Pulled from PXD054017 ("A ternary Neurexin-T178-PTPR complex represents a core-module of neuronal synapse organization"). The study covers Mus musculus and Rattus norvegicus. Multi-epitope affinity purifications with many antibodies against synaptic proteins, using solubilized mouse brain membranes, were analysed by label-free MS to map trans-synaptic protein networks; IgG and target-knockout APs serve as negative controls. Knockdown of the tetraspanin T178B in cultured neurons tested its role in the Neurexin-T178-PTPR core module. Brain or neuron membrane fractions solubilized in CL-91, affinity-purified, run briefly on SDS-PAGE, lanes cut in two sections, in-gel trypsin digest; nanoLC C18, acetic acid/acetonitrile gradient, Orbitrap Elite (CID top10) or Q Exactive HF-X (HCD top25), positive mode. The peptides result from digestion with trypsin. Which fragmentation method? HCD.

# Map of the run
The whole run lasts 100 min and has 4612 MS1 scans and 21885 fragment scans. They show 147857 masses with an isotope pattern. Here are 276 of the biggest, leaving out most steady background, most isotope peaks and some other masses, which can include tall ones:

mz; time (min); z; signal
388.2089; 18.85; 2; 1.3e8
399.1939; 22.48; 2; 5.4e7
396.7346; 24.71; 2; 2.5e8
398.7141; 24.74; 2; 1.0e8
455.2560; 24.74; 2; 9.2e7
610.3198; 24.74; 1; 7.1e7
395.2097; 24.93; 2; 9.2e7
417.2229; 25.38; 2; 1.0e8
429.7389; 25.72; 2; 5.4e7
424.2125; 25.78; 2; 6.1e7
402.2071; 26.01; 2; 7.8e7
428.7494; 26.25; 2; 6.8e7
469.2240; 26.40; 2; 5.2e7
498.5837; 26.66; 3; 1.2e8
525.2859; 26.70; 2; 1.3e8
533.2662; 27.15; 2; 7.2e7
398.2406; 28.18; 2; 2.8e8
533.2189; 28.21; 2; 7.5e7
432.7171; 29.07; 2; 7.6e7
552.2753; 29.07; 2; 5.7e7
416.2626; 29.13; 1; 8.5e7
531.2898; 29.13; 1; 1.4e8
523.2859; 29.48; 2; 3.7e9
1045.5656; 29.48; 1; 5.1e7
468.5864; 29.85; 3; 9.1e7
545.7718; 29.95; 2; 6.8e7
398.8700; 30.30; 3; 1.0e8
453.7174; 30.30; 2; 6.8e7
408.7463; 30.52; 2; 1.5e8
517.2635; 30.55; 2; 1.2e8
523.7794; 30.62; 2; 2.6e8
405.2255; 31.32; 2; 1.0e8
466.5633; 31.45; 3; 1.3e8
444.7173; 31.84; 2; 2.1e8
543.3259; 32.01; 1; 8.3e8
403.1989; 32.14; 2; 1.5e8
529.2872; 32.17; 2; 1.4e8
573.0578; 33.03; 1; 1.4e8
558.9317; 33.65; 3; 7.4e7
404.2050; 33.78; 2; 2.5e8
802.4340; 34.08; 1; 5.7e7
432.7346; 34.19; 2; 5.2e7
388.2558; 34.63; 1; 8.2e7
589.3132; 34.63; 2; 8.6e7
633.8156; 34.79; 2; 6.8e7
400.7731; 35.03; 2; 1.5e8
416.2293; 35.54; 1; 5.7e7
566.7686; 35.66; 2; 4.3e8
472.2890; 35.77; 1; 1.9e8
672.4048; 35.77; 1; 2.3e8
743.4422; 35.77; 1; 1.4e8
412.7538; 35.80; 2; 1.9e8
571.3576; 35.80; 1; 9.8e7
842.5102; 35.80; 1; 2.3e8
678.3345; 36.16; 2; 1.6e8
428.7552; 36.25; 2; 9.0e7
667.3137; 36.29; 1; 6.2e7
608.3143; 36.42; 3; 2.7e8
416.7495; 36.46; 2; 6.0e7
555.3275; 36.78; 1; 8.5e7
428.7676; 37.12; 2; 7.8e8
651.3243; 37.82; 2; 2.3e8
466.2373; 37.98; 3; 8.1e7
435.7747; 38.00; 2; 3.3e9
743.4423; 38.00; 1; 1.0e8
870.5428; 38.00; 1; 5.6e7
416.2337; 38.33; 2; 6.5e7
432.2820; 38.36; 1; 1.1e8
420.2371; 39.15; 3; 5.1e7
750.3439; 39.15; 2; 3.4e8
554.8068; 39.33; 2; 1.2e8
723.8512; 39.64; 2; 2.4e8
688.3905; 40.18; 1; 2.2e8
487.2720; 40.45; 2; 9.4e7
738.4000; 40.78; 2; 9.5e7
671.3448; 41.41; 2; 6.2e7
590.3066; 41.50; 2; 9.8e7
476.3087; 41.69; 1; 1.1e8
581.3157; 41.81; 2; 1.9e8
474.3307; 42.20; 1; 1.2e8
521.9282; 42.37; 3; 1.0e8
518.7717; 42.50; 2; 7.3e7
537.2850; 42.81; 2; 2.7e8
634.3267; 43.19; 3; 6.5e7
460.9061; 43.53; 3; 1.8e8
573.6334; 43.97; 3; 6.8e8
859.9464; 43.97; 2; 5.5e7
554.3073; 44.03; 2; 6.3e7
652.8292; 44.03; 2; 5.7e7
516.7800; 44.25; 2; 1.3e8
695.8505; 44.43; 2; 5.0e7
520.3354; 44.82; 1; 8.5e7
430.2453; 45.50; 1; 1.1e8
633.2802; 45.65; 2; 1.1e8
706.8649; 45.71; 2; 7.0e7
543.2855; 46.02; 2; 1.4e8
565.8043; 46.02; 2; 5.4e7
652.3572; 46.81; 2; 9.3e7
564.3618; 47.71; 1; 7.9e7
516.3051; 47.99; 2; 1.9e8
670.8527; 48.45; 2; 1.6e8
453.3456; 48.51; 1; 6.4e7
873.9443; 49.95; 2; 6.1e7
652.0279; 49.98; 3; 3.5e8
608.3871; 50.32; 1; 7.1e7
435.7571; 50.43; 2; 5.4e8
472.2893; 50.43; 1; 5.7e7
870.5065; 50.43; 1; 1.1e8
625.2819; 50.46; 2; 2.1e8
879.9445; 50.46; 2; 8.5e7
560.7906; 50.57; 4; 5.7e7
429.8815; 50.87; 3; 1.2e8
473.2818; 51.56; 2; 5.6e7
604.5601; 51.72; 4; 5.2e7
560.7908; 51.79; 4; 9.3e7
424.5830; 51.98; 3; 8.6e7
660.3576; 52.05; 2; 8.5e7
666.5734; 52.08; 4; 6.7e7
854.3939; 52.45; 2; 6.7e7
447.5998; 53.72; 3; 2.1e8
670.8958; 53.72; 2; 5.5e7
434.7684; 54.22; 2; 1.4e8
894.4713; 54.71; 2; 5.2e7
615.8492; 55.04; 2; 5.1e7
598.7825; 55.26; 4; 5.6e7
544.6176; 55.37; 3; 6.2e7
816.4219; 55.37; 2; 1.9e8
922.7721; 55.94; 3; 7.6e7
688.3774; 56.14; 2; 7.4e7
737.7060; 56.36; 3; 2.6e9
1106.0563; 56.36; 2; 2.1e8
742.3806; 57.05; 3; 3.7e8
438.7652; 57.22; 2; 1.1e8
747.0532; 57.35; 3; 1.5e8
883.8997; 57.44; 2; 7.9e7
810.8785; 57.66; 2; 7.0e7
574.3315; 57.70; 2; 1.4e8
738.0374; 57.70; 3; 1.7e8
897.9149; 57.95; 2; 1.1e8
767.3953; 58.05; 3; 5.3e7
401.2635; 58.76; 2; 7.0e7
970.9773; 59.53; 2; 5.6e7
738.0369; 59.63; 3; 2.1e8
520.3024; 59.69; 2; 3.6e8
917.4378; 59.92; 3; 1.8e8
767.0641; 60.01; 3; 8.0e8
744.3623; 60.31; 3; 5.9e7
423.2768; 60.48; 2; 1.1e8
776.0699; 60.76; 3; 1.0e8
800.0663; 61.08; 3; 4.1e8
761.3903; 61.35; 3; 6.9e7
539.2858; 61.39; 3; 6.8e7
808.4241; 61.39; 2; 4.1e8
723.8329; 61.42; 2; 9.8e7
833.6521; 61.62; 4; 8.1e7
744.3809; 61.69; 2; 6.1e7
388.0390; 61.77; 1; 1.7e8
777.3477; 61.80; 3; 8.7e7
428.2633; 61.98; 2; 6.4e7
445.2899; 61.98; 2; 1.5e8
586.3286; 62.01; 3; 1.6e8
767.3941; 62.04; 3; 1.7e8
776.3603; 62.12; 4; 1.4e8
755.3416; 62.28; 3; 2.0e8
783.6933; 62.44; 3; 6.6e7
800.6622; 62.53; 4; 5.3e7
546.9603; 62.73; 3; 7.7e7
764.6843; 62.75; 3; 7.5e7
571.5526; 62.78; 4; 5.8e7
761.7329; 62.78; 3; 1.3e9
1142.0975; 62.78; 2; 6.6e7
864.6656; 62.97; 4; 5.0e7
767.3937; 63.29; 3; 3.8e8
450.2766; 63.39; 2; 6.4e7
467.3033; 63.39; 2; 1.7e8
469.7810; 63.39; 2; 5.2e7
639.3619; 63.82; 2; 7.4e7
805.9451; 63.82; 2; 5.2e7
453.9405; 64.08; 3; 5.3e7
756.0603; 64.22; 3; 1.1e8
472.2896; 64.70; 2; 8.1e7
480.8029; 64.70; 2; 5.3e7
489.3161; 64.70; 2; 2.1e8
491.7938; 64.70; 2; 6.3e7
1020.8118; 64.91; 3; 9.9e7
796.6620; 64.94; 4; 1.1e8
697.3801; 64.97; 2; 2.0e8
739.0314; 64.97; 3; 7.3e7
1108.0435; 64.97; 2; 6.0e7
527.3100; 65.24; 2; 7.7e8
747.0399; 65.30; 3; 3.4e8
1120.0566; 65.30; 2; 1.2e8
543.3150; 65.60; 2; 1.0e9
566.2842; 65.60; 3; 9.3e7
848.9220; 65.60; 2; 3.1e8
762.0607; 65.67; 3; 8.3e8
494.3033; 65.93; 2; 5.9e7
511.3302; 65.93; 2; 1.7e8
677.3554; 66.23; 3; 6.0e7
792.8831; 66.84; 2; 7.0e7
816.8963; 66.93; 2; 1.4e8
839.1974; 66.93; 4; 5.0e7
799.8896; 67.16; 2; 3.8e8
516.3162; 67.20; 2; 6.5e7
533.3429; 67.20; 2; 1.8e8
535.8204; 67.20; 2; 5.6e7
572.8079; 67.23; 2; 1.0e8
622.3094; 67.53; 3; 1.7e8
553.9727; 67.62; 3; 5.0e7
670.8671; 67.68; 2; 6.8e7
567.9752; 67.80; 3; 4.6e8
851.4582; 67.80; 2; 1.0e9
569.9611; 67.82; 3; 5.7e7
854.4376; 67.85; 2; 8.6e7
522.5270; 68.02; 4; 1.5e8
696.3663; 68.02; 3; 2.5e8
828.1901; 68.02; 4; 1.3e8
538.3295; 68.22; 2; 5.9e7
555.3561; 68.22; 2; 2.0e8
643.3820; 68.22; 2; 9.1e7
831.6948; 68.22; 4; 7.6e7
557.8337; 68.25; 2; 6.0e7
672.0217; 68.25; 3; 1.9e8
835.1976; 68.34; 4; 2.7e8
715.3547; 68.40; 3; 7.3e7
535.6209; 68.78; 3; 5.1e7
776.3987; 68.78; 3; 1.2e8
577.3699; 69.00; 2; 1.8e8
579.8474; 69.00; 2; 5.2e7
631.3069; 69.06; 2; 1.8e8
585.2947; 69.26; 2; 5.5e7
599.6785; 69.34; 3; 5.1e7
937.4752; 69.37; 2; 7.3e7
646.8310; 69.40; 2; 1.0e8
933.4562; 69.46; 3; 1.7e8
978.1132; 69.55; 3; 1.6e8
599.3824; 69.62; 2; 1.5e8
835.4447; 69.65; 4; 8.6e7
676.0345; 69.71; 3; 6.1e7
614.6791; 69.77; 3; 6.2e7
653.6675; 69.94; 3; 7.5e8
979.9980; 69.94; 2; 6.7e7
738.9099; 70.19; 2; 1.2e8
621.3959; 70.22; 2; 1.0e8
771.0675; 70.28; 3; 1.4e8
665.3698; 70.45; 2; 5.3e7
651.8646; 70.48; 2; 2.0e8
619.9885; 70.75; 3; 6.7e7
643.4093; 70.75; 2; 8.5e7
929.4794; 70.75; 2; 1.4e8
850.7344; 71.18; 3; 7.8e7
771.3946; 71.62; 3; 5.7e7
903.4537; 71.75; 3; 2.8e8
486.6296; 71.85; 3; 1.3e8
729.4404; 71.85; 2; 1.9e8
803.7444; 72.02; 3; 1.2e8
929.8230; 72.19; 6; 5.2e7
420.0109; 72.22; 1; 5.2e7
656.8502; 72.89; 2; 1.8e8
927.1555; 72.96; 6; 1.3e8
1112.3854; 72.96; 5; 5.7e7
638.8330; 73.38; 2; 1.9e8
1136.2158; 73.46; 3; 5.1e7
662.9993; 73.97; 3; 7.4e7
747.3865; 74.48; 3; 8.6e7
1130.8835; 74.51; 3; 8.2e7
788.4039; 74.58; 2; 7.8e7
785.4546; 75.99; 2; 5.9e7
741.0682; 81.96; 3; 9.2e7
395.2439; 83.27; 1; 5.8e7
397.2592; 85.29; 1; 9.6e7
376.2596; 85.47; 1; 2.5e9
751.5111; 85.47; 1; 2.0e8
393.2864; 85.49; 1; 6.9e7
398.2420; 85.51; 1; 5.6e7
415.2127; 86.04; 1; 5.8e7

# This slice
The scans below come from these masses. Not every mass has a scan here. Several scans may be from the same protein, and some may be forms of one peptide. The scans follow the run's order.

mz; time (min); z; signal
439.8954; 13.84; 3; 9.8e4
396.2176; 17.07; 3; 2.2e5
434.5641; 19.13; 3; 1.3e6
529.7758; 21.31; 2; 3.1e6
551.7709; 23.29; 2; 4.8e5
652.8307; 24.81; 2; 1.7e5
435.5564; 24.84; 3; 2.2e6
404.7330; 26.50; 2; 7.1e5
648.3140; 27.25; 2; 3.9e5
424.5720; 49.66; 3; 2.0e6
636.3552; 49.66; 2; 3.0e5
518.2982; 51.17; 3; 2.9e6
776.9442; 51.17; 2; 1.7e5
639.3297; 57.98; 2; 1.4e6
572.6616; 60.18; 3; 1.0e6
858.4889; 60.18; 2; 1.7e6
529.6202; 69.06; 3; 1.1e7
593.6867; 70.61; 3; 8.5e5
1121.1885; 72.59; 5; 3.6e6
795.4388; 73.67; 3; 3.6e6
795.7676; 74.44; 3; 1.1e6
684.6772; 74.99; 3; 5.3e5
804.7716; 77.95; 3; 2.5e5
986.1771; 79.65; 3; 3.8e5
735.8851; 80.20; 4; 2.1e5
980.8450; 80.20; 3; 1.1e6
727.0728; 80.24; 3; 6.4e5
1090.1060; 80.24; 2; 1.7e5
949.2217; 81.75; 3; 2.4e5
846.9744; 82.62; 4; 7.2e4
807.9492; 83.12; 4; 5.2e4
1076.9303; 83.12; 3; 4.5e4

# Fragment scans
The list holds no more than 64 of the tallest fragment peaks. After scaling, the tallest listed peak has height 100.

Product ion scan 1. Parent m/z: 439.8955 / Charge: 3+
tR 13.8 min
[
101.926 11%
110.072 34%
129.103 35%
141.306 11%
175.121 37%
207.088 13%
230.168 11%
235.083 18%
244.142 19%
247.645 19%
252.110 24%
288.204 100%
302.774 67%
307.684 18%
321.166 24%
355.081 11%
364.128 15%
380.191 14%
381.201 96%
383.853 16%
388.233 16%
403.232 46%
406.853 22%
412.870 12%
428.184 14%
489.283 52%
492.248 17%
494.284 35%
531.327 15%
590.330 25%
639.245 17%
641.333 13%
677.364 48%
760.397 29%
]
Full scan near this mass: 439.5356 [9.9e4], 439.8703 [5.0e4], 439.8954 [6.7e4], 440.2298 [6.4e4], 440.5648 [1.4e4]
Plausible peptides:
1) SRHIM(+15.99)STTNVR - secure
Peak annotations: imm. H = 110.072, y1 = 175.121, b2 = 244.142, b4(2+) = 247.645, b5(2+) = 321.166, b3 = 381.201, y3 = 388.233, y4 = 489.283, b4 = 494.284, y5 = 590.330, y6 = 677.364, y7-CH4SO = 760.397

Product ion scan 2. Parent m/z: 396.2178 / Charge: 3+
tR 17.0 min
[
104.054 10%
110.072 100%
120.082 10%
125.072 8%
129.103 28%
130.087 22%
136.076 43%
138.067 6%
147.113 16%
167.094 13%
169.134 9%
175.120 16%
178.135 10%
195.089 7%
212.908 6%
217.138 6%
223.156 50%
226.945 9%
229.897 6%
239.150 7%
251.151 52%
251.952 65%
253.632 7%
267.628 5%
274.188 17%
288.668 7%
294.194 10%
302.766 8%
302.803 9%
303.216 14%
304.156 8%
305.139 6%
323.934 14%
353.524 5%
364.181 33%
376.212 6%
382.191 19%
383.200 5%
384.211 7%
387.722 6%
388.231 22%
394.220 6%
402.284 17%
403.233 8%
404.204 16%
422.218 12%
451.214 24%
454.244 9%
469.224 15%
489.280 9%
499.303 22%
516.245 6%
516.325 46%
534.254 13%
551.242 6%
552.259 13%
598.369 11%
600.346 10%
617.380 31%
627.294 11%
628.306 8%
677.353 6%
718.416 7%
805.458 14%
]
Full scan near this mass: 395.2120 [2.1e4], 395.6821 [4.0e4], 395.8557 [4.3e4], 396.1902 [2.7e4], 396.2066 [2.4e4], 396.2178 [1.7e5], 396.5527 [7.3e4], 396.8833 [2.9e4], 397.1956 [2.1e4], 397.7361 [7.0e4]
Plausible peptides:
1) HIMSTTNVRK - secure
Peak annotations: imm. M = 104.054, imm. H = 110.072, y1-H2O = 129.103, y1-NH3 = 130.087, y1 = 147.113, a2 = 223.156, b2 = 251.151, y2 = 303.216, b3-H2O = 364.181, b3 = 382.191, y7-H2O(2+) = 394.220, y3 = 402.284, y7(2+) = 403.233, b4-H2O = 451.214, b4 = 469.224, y4-NH3 = 499.303, y4 = 516.325, b5-H2O = 552.259, y5-NH3 = 600.346, y5 = 617.380, y6 = 718.416, y7 = 805.458

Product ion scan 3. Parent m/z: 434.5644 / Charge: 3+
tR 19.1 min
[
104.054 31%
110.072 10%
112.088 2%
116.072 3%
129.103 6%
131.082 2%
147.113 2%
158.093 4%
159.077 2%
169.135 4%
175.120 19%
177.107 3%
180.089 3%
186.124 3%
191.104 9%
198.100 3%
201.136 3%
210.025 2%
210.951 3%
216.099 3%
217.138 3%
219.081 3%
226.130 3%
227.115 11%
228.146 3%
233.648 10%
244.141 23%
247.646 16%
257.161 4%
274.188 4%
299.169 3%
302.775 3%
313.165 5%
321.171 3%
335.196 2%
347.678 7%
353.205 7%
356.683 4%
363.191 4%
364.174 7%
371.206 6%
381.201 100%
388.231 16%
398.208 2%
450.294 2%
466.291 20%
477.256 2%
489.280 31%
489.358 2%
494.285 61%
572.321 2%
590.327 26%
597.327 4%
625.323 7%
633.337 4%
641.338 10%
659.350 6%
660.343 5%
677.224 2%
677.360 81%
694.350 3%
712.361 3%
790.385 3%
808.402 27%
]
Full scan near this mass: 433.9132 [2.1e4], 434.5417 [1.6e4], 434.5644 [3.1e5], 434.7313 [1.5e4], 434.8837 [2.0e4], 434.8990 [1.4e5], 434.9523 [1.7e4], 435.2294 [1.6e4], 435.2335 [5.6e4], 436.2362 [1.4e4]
Against scan 1, this peptide measures about 15.99 Da lighter. Shared peaks include that scan's b3, b4, b4(2+), y1, y3, y4, y5 and y6. Shifted by that mass, divided by the ion's charge: scan 1's b5(2+) to 313.165.
Plausible peptides:
1) SRHIMSTTNVR - secure
Peak annotations: imm. M = 104.054, imm. H = 110.072, imm. R-NH3 = 112.088, y1-NH3 = 158.093, y1 = 175.120, b3(2+) = 191.104, int TN = 216.099, int MS = 219.081, b2-H2O = 226.130, b2-NH3 = 227.115, b2 = 244.141, b4(2+) = 247.646, y2-NH3 = 257.161, y2 = 274.188, b5(2+) = 313.165, b6-H2O(2+) = 347.678, a3 = 353.205, b6(2+) = 356.683, b3-H2O = 363.191, b3-NH3 = 364.174, y3-NH3 = 371.206, b3 = 381.201, y3 = 388.231, a4 = 466.291, b4-NH3 = 477.256, y4 = 489.280, b4 = 494.285, y5-H2O = 572.321, y5 = 590.327, a5 = 597.327, b5 = 625.323, y6-H2O = 659.350, y6 = 677.360, b6-H2O = 694.350, b6 = 712.361, y7-H2O = 790.385, y7 = 808.402

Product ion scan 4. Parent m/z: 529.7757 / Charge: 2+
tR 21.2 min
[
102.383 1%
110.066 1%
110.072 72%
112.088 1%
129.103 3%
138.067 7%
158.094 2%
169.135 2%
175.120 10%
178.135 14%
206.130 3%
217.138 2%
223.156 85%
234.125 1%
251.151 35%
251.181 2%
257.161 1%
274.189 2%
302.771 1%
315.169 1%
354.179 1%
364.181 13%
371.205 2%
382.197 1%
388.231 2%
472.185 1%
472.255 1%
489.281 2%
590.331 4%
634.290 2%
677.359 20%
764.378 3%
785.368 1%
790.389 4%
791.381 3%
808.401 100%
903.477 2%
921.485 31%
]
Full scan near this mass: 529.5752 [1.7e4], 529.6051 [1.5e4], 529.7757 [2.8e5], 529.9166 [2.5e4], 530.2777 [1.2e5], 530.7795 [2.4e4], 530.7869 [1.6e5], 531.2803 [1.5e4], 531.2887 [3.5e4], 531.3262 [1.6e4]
Against scan 2, this peptide measures about 128.09 Da lighter. Shared peaks include scan 2's b2 and b3. Shifted by that mass: scan 2's y2 to 175.120 (y1 here), y3 to 274.189 (y2 here), y4 to 388.231 (y3 here), y5 to 489.281 (y4 here), y6 to 590.331 (y5 here).
Plausible peptides:
1) HIMSTTNVR - secure
Peak annotations: imm. H = 110.072, imm. R-NH3 = 112.088, y1-NH3 = 158.094, y1 = 175.120, a2 = 223.156, b2 = 251.151, y2-NH3 = 257.161, y2 = 274.189, int TNV = 315.169, b3-H2O = 364.181, y3-NH3 = 371.205, b3 = 382.197, y3 = 388.231, y4-NH3 = 472.255, y4 = 489.281, y5 = 590.331, y6 = 677.359, b7 = 785.368, y7-H2O = 790.389, y7-NH3 = 791.381, y7 = 808.401, y8-H2O = 903.477, y8 = 921.485

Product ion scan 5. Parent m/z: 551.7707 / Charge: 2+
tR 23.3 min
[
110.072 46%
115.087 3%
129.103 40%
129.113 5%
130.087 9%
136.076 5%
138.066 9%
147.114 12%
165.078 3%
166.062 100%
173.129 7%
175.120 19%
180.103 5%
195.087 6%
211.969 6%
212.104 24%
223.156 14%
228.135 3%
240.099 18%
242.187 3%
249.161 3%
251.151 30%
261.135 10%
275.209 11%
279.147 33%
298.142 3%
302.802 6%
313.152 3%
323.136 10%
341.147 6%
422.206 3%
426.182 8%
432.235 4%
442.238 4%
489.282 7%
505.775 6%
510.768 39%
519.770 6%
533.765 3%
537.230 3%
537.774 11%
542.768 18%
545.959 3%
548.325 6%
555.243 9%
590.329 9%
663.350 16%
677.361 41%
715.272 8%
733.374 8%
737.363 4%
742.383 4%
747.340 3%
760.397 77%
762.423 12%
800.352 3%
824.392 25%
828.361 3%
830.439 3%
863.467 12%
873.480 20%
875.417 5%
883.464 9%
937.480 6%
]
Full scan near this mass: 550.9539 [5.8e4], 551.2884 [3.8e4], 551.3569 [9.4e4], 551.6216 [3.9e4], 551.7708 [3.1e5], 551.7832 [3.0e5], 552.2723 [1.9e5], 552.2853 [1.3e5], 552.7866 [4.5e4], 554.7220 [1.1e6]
Compared with scan 4, the neutral mass is about 43.99 Da heavier. Shared peaks include scan 4's y1, y4, y5 and y6. Shifted by that mass: scan 4's b3 to 426.182.
Plausible peptides:
1) (+27.99)-HIM(+15.99)STTNVR - probable
Peak annotations: imm. H = 110.072, imm. R = 129.113, a1 = 138.066, b1 = 166.062, y1 = 175.120, a2 = 251.151, b2-H2O = 261.135, b2 = 279.147, b3 = 426.182, y4 = 489.282, parent-CH4SO(2+) = 519.770, parent-H2O(2+) = 542.768, y5 = 590.329, y6 = 677.361, y7-CH4SO = 760.397, y7 = 824.392, y8-CH4SO = 873.480, y8 = 937.480

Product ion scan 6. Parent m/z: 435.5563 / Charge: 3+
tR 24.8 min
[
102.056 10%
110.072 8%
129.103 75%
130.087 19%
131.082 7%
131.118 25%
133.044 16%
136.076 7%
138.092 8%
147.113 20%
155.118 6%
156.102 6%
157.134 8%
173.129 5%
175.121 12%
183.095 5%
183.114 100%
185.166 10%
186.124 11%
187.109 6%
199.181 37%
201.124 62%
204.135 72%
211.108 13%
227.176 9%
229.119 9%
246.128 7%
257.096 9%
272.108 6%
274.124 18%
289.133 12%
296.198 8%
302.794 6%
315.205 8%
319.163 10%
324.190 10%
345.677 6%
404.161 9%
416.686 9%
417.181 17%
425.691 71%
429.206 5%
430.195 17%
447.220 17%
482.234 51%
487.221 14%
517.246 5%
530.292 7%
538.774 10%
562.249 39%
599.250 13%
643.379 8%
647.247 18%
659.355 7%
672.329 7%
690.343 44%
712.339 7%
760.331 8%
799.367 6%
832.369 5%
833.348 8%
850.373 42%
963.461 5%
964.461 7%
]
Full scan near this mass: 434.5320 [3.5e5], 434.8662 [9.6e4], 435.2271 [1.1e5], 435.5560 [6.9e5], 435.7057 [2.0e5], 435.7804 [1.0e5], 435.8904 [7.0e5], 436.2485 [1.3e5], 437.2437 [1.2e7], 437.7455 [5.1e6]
Plausible peptides:
1) EVILC(+57.02)KDQDGK - secure
Peak annotations: a1 = 102.056, y1-H2O = 129.103, y1-NH3 = 130.087, imm. C(cam) = 133.044, y1 = 147.113, y2-H2O = 186.124, y2-NH3 = 187.109, int IL-CO = 199.181, a2 = 201.124, y2 = 204.135, b2-H2O = 211.108, int IL = 227.176, b2 = 229.119, int LC(+57.02)-CO = 246.128, int LC(+57.02) = 274.124, int C(+57.02)K = 289.133, y3 = 319.163, b3-H2O = 324.190, y6(2+) = 345.677, int C(+57.02)KD = 404.161, y7-H2O(2+) = 416.686, y7-NH3(2+) = 417.181, y7(2+) = 425.691, y4-NH3 = 430.195, y4 = 447.220, y8(2+) = 482.234, int LC(+57.02)KD = 517.246, y9(2+) = 538.774, y5 = 562.249, y6-H2O = 672.329, y6 = 690.343, y7-H2O = 832.369, y7-NH3 = 833.348, y7 = 850.373, y8 = 963.461

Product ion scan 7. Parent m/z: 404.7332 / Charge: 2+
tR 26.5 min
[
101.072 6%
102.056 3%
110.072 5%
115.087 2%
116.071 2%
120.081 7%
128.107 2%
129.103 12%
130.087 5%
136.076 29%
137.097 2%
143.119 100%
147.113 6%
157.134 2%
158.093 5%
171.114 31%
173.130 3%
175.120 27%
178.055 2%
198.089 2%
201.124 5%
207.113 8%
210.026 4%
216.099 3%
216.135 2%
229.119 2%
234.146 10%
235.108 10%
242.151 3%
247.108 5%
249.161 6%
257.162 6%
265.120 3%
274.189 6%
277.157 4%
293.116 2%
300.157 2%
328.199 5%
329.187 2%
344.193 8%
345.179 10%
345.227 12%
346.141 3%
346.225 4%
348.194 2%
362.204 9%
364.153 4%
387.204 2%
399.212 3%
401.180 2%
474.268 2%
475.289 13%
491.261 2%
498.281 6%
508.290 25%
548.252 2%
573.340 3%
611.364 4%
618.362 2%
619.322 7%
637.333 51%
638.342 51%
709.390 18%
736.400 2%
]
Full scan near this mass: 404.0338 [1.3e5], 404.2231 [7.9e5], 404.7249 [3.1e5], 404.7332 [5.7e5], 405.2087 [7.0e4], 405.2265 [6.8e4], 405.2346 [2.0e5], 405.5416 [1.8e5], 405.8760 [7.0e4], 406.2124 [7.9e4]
Plausible peptides:
1) VAYLQSK - secure
Peak annotations: imm. Q = 101.072, y1-H2O = 129.103, y1-NH3 = 130.087, imm. Y = 136.076, a2 = 143.119, y1 = 147.113, b2 = 171.114, int QS-H2O = 198.089, int AY-CO = 207.113, int QS = 216.099, y2-H2O = 216.135, y2 = 234.146, int AY = 235.108, int LQ = 242.151, int YL-CO = 249.161, int YL = 277.157, y3-H2O = 344.193, y3-NH3 = 345.179, int AYL = 348.194, y3 = 362.204, y4 = 475.289, y6 = 709.390
Probable second peptide in the scan: AVEYAVR/2 at m/z 404.22, with y1 = 175.120, y2 = 274.189, b3 = 300.157, y3 = 345.227, y4 = 508.290, y5 = 637.333, y6 = 736.400

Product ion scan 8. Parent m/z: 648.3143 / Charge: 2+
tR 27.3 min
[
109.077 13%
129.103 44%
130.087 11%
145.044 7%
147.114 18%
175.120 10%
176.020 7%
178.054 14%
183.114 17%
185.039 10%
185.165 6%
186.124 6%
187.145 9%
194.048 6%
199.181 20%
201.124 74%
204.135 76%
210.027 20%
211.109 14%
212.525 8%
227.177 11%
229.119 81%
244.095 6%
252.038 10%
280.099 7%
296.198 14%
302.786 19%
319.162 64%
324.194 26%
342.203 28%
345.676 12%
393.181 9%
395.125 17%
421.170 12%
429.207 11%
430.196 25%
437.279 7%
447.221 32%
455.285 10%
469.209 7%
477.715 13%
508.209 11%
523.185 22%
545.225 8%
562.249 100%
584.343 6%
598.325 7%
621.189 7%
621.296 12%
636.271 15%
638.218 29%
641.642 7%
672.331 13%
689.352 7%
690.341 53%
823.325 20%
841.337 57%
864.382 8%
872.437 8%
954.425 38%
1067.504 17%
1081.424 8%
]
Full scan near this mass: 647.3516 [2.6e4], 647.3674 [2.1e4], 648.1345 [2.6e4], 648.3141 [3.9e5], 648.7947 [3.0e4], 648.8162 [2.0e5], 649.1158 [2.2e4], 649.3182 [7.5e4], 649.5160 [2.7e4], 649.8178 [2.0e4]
Compared with scan 6, the neutral mass is about 9.03 Da lighter. Recurring here: that scan's b2, y1, y2, y3, y4, y5, y6 and y6(2+). Moved by the same mass, divided by the ion's charge: scan 6's y7 to 841.337, y7(2+) to 421.170, y8 to 954.425, y8(2+) to 477.715.
Plausible peptides:
1) EVILC(+47.98)KDQDGK - probable
Peak annotations: y1-H2O = 129.103, y1-NH3 = 130.087, y1 = 147.114, y2-H2O = 186.124, int IL-CO = 199.181, a2 = 201.124, y2 = 204.135, b2-H2O = 211.109, int IL = 227.177, b2 = 229.119, int DQ = 244.095, int C(+47.98)K = 280.099, y3 = 319.162, b3-H2O = 324.194, b3 = 342.203, y6(2+) = 345.676, int LC(+47.98)K = 393.181, int C(+47.98)KD = 395.125, y7(2+) = 421.170, y4-H2O = 429.207, y4-NH3 = 430.196, b4-H2O = 437.279, y4 = 447.221, b4 = 455.285, y8(2+) = 477.715, int LC(+47.98)KD = 508.209, int C(+47.98)KDQ = 523.185, y5-NH3 = 545.225, y5 = 562.249, y6-H2O = 672.331, y6 = 690.341, y7-H2O = 823.325, y7 = 841.337, y8 = 954.425, y9 = 1067.504

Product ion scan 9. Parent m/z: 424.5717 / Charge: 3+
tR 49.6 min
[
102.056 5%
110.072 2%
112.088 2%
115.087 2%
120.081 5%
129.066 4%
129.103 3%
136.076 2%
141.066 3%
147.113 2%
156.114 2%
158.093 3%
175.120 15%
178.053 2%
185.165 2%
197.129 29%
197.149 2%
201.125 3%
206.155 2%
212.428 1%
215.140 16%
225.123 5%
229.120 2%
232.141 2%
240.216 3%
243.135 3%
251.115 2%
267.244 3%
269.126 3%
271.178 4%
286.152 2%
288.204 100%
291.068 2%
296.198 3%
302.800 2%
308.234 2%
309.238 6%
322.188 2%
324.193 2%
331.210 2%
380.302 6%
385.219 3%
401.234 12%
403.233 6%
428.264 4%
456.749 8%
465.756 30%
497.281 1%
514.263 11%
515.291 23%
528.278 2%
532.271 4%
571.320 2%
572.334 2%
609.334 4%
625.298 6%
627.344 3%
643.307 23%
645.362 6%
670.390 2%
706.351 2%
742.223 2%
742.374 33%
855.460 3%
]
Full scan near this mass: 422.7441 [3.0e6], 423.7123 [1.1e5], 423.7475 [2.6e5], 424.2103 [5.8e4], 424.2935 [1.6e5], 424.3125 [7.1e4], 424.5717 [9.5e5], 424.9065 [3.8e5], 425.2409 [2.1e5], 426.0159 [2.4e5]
Plausible peptides:
1) ELVERLEDLR - secure
Peak annotations: a1 = 102.056, imm. R-NH3 = 112.088, y1-NH3 = 158.093, y1 = 175.120, int VE-CO = 201.125, a2 = 215.140, b2-H2O = 225.123, int VE = 229.120, b2 = 243.135, y2-NH3 = 271.178, int ER = 286.152, y2 = 288.204, b3-H2O = 324.193, y3-H2O = 385.219, y6(2+) = 401.234, y3 = 403.233, y7-H2O(2+) = 456.749, y7(2+) = 465.756, y4-H2O = 514.263, y8(2+) = 515.291, int ERLE = 528.278, y4 = 532.271, b5-H2O = 609.334, b5 = 627.344, y5 = 645.362

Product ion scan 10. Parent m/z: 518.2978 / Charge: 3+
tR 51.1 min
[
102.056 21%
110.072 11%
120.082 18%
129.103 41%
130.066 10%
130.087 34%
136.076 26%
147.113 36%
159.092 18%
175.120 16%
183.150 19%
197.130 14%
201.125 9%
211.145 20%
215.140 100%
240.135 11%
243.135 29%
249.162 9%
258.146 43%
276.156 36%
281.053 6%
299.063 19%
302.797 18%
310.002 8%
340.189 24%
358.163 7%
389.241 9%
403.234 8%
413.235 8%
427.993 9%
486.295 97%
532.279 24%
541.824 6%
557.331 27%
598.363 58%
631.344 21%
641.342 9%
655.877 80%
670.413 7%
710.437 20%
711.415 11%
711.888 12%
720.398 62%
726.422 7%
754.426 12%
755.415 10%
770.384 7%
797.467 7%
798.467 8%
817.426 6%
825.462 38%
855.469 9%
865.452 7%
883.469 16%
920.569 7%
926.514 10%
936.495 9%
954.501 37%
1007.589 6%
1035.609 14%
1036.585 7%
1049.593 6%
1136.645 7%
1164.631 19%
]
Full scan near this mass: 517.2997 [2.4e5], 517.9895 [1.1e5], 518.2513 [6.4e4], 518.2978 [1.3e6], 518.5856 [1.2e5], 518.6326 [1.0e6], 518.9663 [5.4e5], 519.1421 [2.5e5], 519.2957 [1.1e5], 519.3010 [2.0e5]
Plausible peptides:
1) LEDLRQQLAPLEK - secure
Peak annotations: imm. E = 102.056, y1-H2O = 129.103, y2-NH3(2+) = 130.066, y1-NH3 = 130.087, y1 = 147.113, int PL-CO = 183.150, int PL = 211.145, a2 = 215.140, b2 = 243.135, y2-H2O = 258.146, y2 = 276.156, int PLE = 340.189, b3 = 358.163, y3 = 389.241, y4 = 486.295, y9(2+) = 541.824, y5 = 557.331, y10(2+) = 598.363, y11(2+) = 655.877, y6 = 670.413, y12-NH3(2+) = 711.888, y12(2+) = 720.398, b6 = 755.415, y7 = 798.467, a7 = 855.469, b7-H2O = 865.452, b7 = 883.469, a10 = 1136.645, b10 = 1164.631

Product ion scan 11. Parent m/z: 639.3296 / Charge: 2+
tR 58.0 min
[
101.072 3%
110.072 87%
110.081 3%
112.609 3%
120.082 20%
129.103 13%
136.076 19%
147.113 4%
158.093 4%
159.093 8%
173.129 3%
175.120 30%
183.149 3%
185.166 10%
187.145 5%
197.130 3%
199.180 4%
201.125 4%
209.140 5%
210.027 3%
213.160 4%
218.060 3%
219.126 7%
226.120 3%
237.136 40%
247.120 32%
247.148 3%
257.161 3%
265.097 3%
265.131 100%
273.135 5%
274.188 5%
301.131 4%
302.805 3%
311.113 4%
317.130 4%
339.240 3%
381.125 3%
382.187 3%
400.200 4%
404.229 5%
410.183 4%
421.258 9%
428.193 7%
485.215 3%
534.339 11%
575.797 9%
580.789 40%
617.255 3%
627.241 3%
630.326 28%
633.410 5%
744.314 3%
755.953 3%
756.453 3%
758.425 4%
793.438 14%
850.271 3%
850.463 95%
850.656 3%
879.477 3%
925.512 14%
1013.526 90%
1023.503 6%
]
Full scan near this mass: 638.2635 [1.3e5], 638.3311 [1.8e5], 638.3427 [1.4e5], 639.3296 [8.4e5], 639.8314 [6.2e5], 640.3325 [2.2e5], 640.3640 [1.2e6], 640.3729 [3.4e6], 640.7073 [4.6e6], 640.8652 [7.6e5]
Plausible peptides:
1) (+27.99)-VHYGC(+57.02)VIFVR - probable
Peak annotations: imm. H = 110.072, imm. F = 120.082, imm. Y = 136.076, y1-NH3 = 158.093, y1 = 175.120, int VI-CO = 185.166, int VI = 213.160, int GC(+57.02) = 218.060, a2 = 237.136, b2-H2O = 247.120, y2-NH3 = 257.161, b2 = 265.131, int HY-CO = 273.135, y2 = 274.188, int HY = 301.131, int GC(+57.02)V = 317.130, int YGC(+57.02) = 381.125, a3 = 400.200, y3-NH3 = 404.229, b3-H2O = 410.183, y3 = 421.258, b3 = 428.193, b4 = 485.215, y4 = 534.339, y9(2+) = 575.797, b5-H2O = 627.241, parent-H2O(2+) = 630.326, y5 = 633.410, b6 = 744.314, y6 = 793.438, y7 = 850.463, y8 = 1013.526

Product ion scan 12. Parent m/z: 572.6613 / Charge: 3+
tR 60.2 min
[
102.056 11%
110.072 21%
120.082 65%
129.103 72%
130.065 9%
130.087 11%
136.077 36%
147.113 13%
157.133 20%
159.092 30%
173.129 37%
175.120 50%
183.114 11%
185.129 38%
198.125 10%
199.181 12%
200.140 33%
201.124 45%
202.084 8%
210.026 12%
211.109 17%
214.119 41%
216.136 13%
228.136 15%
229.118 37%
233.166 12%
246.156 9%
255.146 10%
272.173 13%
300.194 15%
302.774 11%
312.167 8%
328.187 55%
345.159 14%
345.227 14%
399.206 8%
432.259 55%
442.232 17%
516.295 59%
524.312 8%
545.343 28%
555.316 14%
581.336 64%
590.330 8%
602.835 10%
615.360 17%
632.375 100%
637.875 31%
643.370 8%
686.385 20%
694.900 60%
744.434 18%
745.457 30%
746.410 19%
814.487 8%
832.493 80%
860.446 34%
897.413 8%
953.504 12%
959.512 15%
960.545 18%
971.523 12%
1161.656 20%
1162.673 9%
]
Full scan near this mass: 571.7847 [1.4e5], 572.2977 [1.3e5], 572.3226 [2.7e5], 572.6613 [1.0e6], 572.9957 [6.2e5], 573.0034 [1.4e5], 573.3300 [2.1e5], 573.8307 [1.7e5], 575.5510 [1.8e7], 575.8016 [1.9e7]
Plausible peptides:
1) (+27.99)-SLVNLGGSKSISISVAR - probable
Peak annotations: y1 = 175.120, int SK-H2O = 198.125, int NL-CO = 200.140, a2 = 201.124, int GGS = 202.084, b2-H2O = 211.109, int VN = 214.119, int SK = 216.136, int NL = 228.136, b2 = 229.118, y2 = 246.156, a3 = 300.194, b3 = 328.187, y3 = 345.227, y4 = 432.259, b4 = 442.232, y10(2+) = 524.312, y5 = 545.343, b5 = 555.316, y12(2+) = 581.336, y6 = 632.375, y13(2+) = 637.875, b14(2+) = 686.385, y14(2+) = 694.900, y15(2+) = 744.434, y7 = 745.457, y8-H2O = 814.487, y8 = 832.493, b10-H2O = 953.504, b10 = 971.523, y12 = 1161.656

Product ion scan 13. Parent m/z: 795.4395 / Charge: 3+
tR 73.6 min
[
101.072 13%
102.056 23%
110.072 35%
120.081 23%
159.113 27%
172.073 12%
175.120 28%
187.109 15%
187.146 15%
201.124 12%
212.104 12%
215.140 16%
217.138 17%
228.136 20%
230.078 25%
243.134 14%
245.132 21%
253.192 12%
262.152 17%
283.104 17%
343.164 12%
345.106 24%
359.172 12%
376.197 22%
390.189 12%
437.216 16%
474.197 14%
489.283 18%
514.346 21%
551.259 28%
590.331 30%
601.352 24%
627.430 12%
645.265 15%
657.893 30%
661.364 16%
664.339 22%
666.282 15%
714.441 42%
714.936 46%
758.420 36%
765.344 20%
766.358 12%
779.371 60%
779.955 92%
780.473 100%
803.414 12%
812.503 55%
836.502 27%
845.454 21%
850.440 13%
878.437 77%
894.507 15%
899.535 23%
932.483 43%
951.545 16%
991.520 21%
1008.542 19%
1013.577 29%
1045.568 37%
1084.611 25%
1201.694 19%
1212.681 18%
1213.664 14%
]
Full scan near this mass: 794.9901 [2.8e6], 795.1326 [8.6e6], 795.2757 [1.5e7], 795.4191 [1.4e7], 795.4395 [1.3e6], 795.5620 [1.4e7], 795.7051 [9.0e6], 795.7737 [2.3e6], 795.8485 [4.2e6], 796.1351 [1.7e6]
Plausible peptides:
1) SVDNGIFVQLVQANSPASLVGLR - probable
Peak annotations: imm. Q = 101.072, imm. F = 120.081, a2 = 159.113, y1 = 175.120, b2 = 187.109, y8 = 812.503, y9 = 899.535, y10 = 1013.577, y11 = 1084.611, y12 = 1212.681

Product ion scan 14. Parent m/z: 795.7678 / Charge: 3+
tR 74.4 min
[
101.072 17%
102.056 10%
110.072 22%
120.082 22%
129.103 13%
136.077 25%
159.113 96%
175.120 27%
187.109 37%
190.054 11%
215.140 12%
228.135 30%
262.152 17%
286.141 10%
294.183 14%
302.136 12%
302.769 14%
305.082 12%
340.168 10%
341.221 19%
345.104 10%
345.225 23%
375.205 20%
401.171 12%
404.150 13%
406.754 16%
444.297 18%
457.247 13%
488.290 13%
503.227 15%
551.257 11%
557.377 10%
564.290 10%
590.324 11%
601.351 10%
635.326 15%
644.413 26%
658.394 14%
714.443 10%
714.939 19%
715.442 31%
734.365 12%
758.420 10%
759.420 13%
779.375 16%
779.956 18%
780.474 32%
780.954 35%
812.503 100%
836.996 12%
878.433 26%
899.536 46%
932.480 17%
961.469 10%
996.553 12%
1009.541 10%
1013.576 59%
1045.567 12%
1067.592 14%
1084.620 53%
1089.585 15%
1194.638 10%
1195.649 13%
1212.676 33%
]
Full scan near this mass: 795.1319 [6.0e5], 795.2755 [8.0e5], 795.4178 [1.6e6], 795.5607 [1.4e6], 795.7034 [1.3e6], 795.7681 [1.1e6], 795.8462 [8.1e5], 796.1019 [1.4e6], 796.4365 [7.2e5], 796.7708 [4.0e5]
Relative to scan 13, the neutral mass is about 0.98 Da heavier. Shared peaks include that scan's b2, y1, y8, y9, y10, y11 and y12.
Plausible peptides:
1) SVDN(+0.98)GIFVQLVQANSPASLVGLR - favoured
2) SVDNGIFVQ(+0.98)LVQANSPASLVGLR - outside chance
Same sequence; the site is what is uncertain.
Peak annotations for the leading candidate: imm. Q = 101.072, imm. F = 120.082, a2 = 159.113, y1 = 175.120, b2 = 187.109, int VQ = 228.135, int N(+0.98)GI = 286.141, b3 = 302.136, int VQL = 341.221, y3 = 345.225, int FVQ = 375.205, int DN(+0.98)GI = 401.171, y8(2+) = 406.754, y4 = 444.297, int IFVQ = 488.290, y5 = 557.377, y6 = 644.413, y8 = 812.503, y9 = 899.536, b9 = 961.469, y10-NH3 = 996.553, y10 = 1013.576, y11-NH3 = 1067.592, y11 = 1084.620, y12-NH3 = 1195.649, y12 = 1212.676

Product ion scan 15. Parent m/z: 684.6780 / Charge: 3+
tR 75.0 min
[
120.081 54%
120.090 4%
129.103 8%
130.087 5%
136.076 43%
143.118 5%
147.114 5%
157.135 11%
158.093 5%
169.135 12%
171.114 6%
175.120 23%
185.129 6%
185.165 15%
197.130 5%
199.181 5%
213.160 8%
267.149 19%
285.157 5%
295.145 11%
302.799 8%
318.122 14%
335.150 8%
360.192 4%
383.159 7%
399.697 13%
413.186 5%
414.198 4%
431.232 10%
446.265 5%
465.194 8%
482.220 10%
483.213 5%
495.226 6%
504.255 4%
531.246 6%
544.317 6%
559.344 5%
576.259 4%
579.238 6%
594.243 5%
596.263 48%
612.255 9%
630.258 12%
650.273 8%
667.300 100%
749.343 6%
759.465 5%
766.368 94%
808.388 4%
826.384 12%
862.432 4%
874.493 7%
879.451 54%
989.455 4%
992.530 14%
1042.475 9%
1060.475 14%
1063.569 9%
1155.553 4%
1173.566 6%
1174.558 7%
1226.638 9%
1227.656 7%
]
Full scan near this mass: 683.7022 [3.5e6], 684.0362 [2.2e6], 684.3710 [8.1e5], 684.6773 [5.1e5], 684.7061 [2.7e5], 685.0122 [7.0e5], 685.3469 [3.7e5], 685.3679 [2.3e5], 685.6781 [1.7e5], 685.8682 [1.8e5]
Plausible peptides:
1) FFTSM(+15.99)PVYAIIVANFC(+57.02)R - secure
Peak annotations: imm. F = 120.081, imm. Y = 136.076, int VA-CO = 143.118, int AI-CO = 157.135, y1-NH3 = 158.093, int PV-CO = 169.135, int VA = 171.114, y1 = 175.120, int AI = 185.129, int IV-CO = 185.165, int PV = 197.130, int IV = 213.160, a2 = 267.149, int VAN = 285.157, b2 = 295.145, y2-NH3 = 318.122, y2 = 335.150, int PVY = 360.192, int PVYA = 431.232, y3-NH3 = 465.194, y3 = 482.220, int PVYAI = 544.317, y4-NH3 = 579.238, y4 = 596.263, b5-H2O = 612.255, b5 = 630.258, y5-NH3 = 650.273, y5 = 667.300, y6-NH3 = 749.343, y6 = 766.368, b7 = 826.384, y7-NH3 = 862.432, y7 = 879.451, b8 = 989.455, y8 = 992.530, b9-H2O = 1042.475, b9 = 1060.475, y9 = 1063.569, b10-H2O = 1155.553, b10 = 1173.566, y10 = 1226.638

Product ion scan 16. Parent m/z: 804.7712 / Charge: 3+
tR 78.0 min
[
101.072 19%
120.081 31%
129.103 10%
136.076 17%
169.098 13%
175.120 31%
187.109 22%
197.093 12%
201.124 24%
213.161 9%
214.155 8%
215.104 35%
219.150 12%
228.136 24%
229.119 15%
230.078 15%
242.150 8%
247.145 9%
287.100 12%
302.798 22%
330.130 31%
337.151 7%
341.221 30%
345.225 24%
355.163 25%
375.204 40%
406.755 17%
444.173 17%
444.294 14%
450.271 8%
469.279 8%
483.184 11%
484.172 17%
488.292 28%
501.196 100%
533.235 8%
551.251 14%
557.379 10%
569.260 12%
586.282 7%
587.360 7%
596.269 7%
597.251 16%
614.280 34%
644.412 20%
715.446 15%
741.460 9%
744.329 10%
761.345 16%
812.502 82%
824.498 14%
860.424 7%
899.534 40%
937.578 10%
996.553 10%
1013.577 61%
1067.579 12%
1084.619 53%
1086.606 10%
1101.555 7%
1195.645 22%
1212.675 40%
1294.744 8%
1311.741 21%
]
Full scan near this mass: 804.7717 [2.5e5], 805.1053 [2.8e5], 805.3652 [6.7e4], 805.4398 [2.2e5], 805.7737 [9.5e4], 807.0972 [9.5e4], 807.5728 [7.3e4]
Relative to scan 13, this peptide measures about 28.00 Da heavier. Shared peaks include that scan's y1, y8, y9, y10, y11 and y12. Moved by the same mass: scan 13's b2 to 215.104.
Plausible peptides:
1) (+27.99)-SVDNGIFVQLVQANSPASLVGLR - favoured
2) S(+27.99)VDNGIFVQLVQANSPASLVGLR - outside chance
Same sequence; the site is what is uncertain.
Peak annotations for the leading candidate: imm. Q = 101.072, imm. F = 120.081, int PA = 169.098, y1 = 175.120, a2 = 187.109, b2-H2O = 197.093, int SL = 201.124, int LV = 213.161, int QL-CO = 214.155, b2 = 215.104, int FV-CO = 219.150, int VQ = 228.136, int DN = 230.078, int QL = 242.150, int FV = 247.145, int DNG = 287.100, b3 = 330.130, int VQL = 341.221, y3 = 345.225, int FVQ = 375.204, y8(2+) = 406.755, b4 = 444.173, y4 = 444.294, y9(2+) = 450.271, int QLVQ = 469.279, b5-H2O = 483.184, b5-NH3 = 484.172, int IFVQ = 488.292, b5 = 501.196, y5 = 557.379, a6 = 586.282, b6-H2O = 596.269, b6-NH3 = 597.251, b6 = 614.280, y6 = 644.412, y7 = 715.446, b7-NH3 = 744.329, b7 = 761.345, y8 = 812.502, b8 = 860.424, y9 = 899.534, y10-NH3 = 996.553, y10 = 1013.577, y11-NH3 = 1067.579, y11 = 1084.619, b10 = 1101.555, y12-NH3 = 1195.645, y12 = 1212.675, y13 = 1311.741

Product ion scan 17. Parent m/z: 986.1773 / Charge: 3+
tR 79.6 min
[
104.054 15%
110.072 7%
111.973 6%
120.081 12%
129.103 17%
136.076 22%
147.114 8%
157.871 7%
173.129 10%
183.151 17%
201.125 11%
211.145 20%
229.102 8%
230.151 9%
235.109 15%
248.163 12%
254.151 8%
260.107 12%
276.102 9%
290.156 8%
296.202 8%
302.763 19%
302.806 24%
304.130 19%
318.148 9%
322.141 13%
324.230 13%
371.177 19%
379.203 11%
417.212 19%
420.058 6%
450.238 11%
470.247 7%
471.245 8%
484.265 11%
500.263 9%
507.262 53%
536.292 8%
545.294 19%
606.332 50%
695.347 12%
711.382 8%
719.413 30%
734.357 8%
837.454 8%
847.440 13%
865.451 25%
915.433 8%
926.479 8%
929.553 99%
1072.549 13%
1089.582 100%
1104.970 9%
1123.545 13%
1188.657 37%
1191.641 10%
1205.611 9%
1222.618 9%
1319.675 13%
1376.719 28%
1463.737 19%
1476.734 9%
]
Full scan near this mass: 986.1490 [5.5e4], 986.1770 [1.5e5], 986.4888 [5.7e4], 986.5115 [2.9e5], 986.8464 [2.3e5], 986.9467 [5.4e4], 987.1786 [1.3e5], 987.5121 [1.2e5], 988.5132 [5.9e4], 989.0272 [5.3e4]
Plausible peptides:
1) YASILM(+15.99)GISNGVGTLSGMVC(+57.02)PIIVGAMTK - probable
2) YASILM(+15.99)GISNGVGTLSGMVC(+57.02)PLIVGAMTK - outside chance
I/L variants: identical fragment masses.
Peak annotations for the leading candidate: imm. M = 104.054, y1-H2O = 129.103, imm. Y = 136.076, y1 = 147.114, int SI-CO = 173.129, int PI-CO = 183.151, int SI = 201.125, int PI = 211.145, y2-H2O = 230.151, b2 = 235.109, y2 = 248.163, int VC(+57.02) = 260.107, int SGM = 276.102, b3-H2O = 304.130, int LM(+15.99)G = 318.148, b3 = 322.141, int PII = 324.230, int C(+57.02)PI = 371.177, y3 = 379.203, b4-H2O = 417.212, y4 = 450.238, int VC(+57.02)PI = 470.247, y5 = 507.262, y10-H2O(2+) = 536.292, y10(2+) = 545.294, y6 = 606.332, b6 = 695.347, y7 = 719.413, b7-H2O = 734.357, a8 = 837.454, b8-H2O = 847.440, b8 = 865.451, y9 = 929.553, y10-NH3 = 1072.549, y10 = 1089.582, b11 = 1123.545, y11 = 1188.657, b12 = 1222.618, y13 = 1376.719, y14 = 1463.737, b15-NH3 = 1476.734

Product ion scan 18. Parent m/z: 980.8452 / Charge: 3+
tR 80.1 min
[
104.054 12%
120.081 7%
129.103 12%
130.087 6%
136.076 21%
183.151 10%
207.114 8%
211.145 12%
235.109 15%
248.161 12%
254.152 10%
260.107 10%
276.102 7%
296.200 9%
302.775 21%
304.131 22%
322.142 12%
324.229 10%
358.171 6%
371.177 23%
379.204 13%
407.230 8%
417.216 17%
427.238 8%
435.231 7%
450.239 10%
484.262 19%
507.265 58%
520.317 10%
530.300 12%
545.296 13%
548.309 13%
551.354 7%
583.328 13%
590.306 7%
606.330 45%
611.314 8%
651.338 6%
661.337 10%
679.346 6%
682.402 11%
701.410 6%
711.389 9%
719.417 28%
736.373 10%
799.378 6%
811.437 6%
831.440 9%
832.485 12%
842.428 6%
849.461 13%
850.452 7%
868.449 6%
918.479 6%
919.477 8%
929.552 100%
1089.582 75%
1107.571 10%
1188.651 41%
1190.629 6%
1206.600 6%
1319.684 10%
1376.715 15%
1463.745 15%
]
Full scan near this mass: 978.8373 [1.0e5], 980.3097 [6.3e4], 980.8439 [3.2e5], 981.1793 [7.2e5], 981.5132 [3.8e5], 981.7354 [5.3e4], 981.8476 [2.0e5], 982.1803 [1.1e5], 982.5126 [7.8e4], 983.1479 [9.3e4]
Compared with scan 17, this peptide measures about 16.00 Da lighter. Recurring here: that scan's y6, y7, y9, y10, y10(2+), y11, y13 and y14. Shifted by that mass: that scan's b6 to 679.346, b8 to 849.461, b11 to 1107.571.
Plausible peptides:
1) YASILMGISNGVGTLSGMVC(+57.02)PIIVGAMTK - probable
2) YASILMGISNGVGTLSGMVC(+57.02)PLIVGAMTK - outside chance
I/L variants: identical fragment masses.
Peak annotations for the leading candidate: imm. M = 104.054, y1-H2O = 129.103, y1-NH3 = 130.087, imm. Y = 136.076, int PI-CO = 183.151, a2 = 207.114, int PI = 211.145, b2 = 235.109, y2 = 248.161, int VC(+57.02) = 260.107, int SGM = 276.102, b3-H2O = 304.131, b3 = 322.142, int PII = 324.229, int SNGV = 358.171, int C(+57.02)PI = 371.177, y3 = 379.204, a4 = 407.230, b4-H2O = 417.216, b4 = 435.231, y4 = 450.239, int C(+57.02)PII = 484.262, y5 = 507.265, a5 = 520.317, b5-H2O = 530.300, y10(2+) = 545.296, b5 = 548.309, int PIIVGA = 551.354, y6 = 606.330, y12-H2O(2+) = 651.338, b6-H2O = 661.337, b6 = 679.346, y7-H2O = 701.410, y7 = 719.417, b7 = 736.373, b8-H2O = 831.440, y8 = 832.485, b8 = 849.461, b9-H2O = 918.479, y9 = 929.552, y10 = 1089.582, b11 = 1107.571, y11 = 1188.651, y12 = 1319.684, y13 = 1376.715, y14 = 1463.745

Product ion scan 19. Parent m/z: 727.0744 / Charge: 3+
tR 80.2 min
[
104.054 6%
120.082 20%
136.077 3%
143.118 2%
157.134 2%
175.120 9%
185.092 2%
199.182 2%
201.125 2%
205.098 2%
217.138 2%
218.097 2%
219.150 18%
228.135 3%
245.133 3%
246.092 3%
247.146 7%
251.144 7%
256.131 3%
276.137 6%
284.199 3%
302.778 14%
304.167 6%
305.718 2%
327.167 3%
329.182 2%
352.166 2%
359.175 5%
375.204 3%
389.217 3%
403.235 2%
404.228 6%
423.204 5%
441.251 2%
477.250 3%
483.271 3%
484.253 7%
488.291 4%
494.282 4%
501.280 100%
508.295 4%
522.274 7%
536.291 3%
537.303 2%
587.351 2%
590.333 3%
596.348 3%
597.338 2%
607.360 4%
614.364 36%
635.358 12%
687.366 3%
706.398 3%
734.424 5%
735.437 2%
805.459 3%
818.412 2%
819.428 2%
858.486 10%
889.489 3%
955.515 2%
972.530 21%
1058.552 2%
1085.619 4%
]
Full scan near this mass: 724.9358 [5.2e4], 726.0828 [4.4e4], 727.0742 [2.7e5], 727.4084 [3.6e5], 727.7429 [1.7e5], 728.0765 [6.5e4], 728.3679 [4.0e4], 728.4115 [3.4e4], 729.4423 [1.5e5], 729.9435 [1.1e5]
Plausible peptides:
1) VFGFAIVATSTLNMLIPSAAR - secure
Peak annotations: imm. M = 104.054, imm. F = 120.082, y1 = 175.120, int PS = 185.092, int FG = 205.098, int ML-CO = 217.138, int NM-CO = 218.097, a2 = 219.150, int LN = 228.135, int ML = 245.133, int NM = 246.092, b2 = 247.146, y5(2+) = 251.144, int PSA = 256.131, int GFA = 276.137, int AIV = 284.199, b3 = 304.167, int PSAA = 327.167, int TLN = 329.182, int FGF = 352.166, int LNM = 359.175, y4 = 404.228, int FGFA = 423.204, y5-H2O = 483.271, y5-NH3 = 484.253, y5 = 501.280, b5 = 522.274, y6-H2O = 596.348, y6-NH3 = 597.338, a6 = 607.360, y6 = 614.364, b6 = 635.358, b7 = 734.424, b8 = 805.459, y8 = 858.486, y9-NH3 = 955.515, y9 = 972.530, y10 = 1085.619

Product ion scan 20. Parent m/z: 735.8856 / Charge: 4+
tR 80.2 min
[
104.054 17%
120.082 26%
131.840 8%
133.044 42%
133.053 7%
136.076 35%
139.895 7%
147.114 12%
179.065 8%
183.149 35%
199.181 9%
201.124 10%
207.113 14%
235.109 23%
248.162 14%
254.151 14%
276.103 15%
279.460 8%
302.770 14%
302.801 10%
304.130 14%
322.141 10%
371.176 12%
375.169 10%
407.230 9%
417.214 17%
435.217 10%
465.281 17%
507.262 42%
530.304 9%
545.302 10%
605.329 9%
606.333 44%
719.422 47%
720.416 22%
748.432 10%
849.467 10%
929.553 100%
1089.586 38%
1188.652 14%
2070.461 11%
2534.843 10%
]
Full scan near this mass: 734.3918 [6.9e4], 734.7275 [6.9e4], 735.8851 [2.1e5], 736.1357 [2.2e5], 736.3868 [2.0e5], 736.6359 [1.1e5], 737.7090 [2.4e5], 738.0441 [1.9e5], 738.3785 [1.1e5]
The same neutral mass as scan 18, in a different charge state and at about the same time. Shared peaks include that scan's y2, y5, y6, y7, y9, y10, y10(2+) and y11.
Plausible peptides:
1) YASILMGISNGVGTLSGMVC(+57.02)PIIVGAMTK - probable
Peak annotations: imm. M = 104.054, imm. C(cam) = 133.044, imm. Y = 136.076, y1 = 147.114, int SI = 201.124, a2 = 207.113, b2 = 235.109, y2 = 248.162, int SGM = 276.103, b3-H2O = 304.130, b3 = 322.141, int C(+57.02)PI = 371.176, int SGMV = 375.169, b4-H2O = 417.214, y9(2+) = 465.281, y5 = 507.262, b5-H2O = 530.304, y10(2+) = 545.302, y6 = 606.333, y7 = 719.422, b8 = 849.467, y9 = 929.553, y10 = 1089.586, y11 = 1188.652

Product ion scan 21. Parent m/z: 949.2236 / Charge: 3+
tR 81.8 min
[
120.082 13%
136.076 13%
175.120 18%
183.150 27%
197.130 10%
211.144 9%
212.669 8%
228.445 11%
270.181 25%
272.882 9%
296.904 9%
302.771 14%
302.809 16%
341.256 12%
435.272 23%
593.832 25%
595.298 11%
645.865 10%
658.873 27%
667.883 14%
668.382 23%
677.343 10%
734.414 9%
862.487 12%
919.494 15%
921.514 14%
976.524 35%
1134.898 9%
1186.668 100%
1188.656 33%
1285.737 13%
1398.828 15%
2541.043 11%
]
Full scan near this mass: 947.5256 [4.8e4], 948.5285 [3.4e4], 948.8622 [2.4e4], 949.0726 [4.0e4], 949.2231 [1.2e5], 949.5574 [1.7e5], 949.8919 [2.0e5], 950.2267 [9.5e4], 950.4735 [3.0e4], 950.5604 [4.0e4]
Plausible peptides:
1) VGLVSALPHLVM(+15.99)TIIVPIGGQIADFLR - probable
Peak annotations: imm. F = 120.082, y1 = 175.120, int LP-CO = 183.150, int VP = 197.130, int LP = 211.144, b3 = 270.181, y3 = 435.272, y11(2+) = 593.832, b13-H2O(2+) = 658.873, b13(2+) = 667.883, y6 = 734.414, y7 = 862.487, y8 = 919.494, y17-NH3(2+) = 921.514, y9 = 976.524, y11 = 1186.668, y12 = 1285.737, y13 = 1398.828

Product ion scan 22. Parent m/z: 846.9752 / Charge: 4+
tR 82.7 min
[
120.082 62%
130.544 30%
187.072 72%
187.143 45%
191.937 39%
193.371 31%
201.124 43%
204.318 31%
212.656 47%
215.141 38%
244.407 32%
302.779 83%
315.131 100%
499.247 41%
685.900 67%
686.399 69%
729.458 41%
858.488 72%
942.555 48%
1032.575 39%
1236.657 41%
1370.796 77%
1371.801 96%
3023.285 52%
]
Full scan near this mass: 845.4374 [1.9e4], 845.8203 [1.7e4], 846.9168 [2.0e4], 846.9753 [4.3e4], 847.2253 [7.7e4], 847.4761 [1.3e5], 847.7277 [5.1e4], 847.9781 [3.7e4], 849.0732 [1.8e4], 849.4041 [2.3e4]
Plausible peptides:
1) DAQIADILSTAGTVVTITIMPAFIFEHIIKR - uncertain
Peak annotations: imm. F = 120.082, b2 = 187.072, int TI-CO = 187.143, int LS = 201.124, int TI = 215.141, b3 = 315.131, b5 = 499.247, y11(2+) = 685.900, y11(2+) iso1 = 686.399, y14(2+) = 858.488, y7 = 942.555, y11 = 1370.796, y11 iso1 = 1371.801

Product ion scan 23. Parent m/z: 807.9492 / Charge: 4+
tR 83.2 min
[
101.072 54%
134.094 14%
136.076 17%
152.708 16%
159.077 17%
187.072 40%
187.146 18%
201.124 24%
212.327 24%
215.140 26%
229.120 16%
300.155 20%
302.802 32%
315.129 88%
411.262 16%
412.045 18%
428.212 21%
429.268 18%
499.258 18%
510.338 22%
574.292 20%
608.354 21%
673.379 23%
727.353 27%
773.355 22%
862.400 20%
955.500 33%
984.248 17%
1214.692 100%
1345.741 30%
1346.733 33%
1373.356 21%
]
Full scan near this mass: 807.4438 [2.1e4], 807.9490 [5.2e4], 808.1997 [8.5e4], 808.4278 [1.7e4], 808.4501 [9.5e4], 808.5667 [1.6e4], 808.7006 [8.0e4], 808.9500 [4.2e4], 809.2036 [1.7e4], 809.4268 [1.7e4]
Plausible peptides:
1) DAQIADILSTAGTVVTITIMPAFIFEHIIK - probable
Peak annotations: imm. Q = 101.072, a2 = 159.077, b2 = 187.072, y3(2+) = 187.146, int LS = 201.124, int TI = 215.140, int DI = 229.120, int IAD = 300.155, b3 = 315.129, b4 = 428.212, int TITI = 429.268, b5 = 499.258, y4 = 510.338, y11(2+) = 673.379, b7 = 727.353, y10 = 1214.692, y11 = 1345.741, y11 iso1 = 1346.733

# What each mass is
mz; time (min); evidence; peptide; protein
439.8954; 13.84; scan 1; SRHIM(+15.99)STTNVR; Slc17a7
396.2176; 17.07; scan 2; HIMSTTNVRK; Slc17a7
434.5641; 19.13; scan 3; SRHIMSTTNVR; Slc17a7
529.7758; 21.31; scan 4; HIMSTTNVR; Slc17a7
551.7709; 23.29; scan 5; (+27.99)-HIM(+15.99)STTNVR; Slc17a7
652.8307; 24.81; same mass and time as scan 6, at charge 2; EVILC(+57.02)KDQDGK; Sdcbp
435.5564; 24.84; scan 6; EVILC(+57.02)KDQDGK; Sdcbp
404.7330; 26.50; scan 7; VAYLQSK; Mterf3
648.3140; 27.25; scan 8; EVILC(+47.98)KDQDGK; Sdcbp
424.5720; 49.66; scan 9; ELVERLEDLR; Mcu
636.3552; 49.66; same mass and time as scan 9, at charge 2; ELVERLEDLR; Mcu
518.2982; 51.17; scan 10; LEDLRQQLAPLEK; Mcu
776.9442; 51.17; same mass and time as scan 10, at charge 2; LEDLRQQLAPLEK; Mcu
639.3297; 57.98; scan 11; (+27.99)-VHYGC(+57.02)VIFVR; Slc17a7 (or a close relative)
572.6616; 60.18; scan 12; (+27.99)-SLVNLGGSKSISISVAR; KRT1 of Homo sapiens (or a close relative), a contaminant
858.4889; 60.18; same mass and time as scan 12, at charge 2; (+27.99)-SLVNLGGSKSISISVAR; KRT1 of Homo sapiens (or a close relative), a contaminant
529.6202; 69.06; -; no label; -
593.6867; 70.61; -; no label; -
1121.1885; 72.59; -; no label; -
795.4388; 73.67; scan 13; SVDNGIFVQLVQANSPASLVGLR; Sdcbp
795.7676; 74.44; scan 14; SVDN(+0.98)GIFVQLVQANSPASLVGLR (site uncertain); Sdcbp
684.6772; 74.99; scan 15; FFTSM(+15.99)PVYAIIVANFC(+57.02)R; Slc17a7 (or a close relative)
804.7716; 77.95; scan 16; (+27.99)-SVDNGIFVQLVQANSPASLVGLR (site uncertain); Sdcbp
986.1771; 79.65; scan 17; YASILM(+15.99)GISNGVGTLSGMVC(+57.02)PIIVGAMTK; Slc17a7 (or a close relative)
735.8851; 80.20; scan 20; YASILMGISNGVGTLSGMVC(+57.02)PIIVGAMTK; Slc17a7 (or a close relative)
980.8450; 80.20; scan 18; YASILMGISNGVGTLSGMVC(+57.02)PIIVGAMTK; Slc17a7 (or a close relative)
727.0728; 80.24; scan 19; VFGFAIVATSTLNMLIPSAAR; Slc17a7
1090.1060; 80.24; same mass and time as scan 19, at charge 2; VFGFAIVATSTLNMLIPSAAR; Slc17a7
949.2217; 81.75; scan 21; VGLVSALPHLVM(+15.99)TIIVPIGGQIADFLR; Slc17a7
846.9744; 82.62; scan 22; DAQIADILSTAGTVVTITIMPAFIFEHIIKR (uncertain); Sdcbp, if the peptide is right
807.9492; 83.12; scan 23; DAQIADILSTAGTVVTITIMPAFIFEHIIK; Sdcbp
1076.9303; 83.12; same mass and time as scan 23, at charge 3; DAQIADILSTAGTVVTITIMPAFIFEHIIK; Sdcbp

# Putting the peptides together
- Scans 1, 2, 3, 4, 5, 11, 15, 17, 18, 19, 20 and 21: 8 peptides of Vesicular glutamate transporter 1 (Slc17a7, Q3TXX4, Mus musculus). These scans cover residues 146-176, 298-314, 340-378 and 433-461 of its 560 residues. 3 of the peptides could also come from a close relative.
- Scans 6, 8, 13, 14, 16 and 23: 3 peptides of Syntenin-1 (Sdcbp, Q9JI92, Rattus norvegicus). These scans cover residues 116-126, 133-155 and 253-282 of its 300 residues. Scan 22 may belong here too.
- Scans 9 and 10: 2 peptides of Calcium uniporter protein (Mcu, A6K3V1, Rattus norvegicus). These scans cover residues 201-218 of its 350 residues.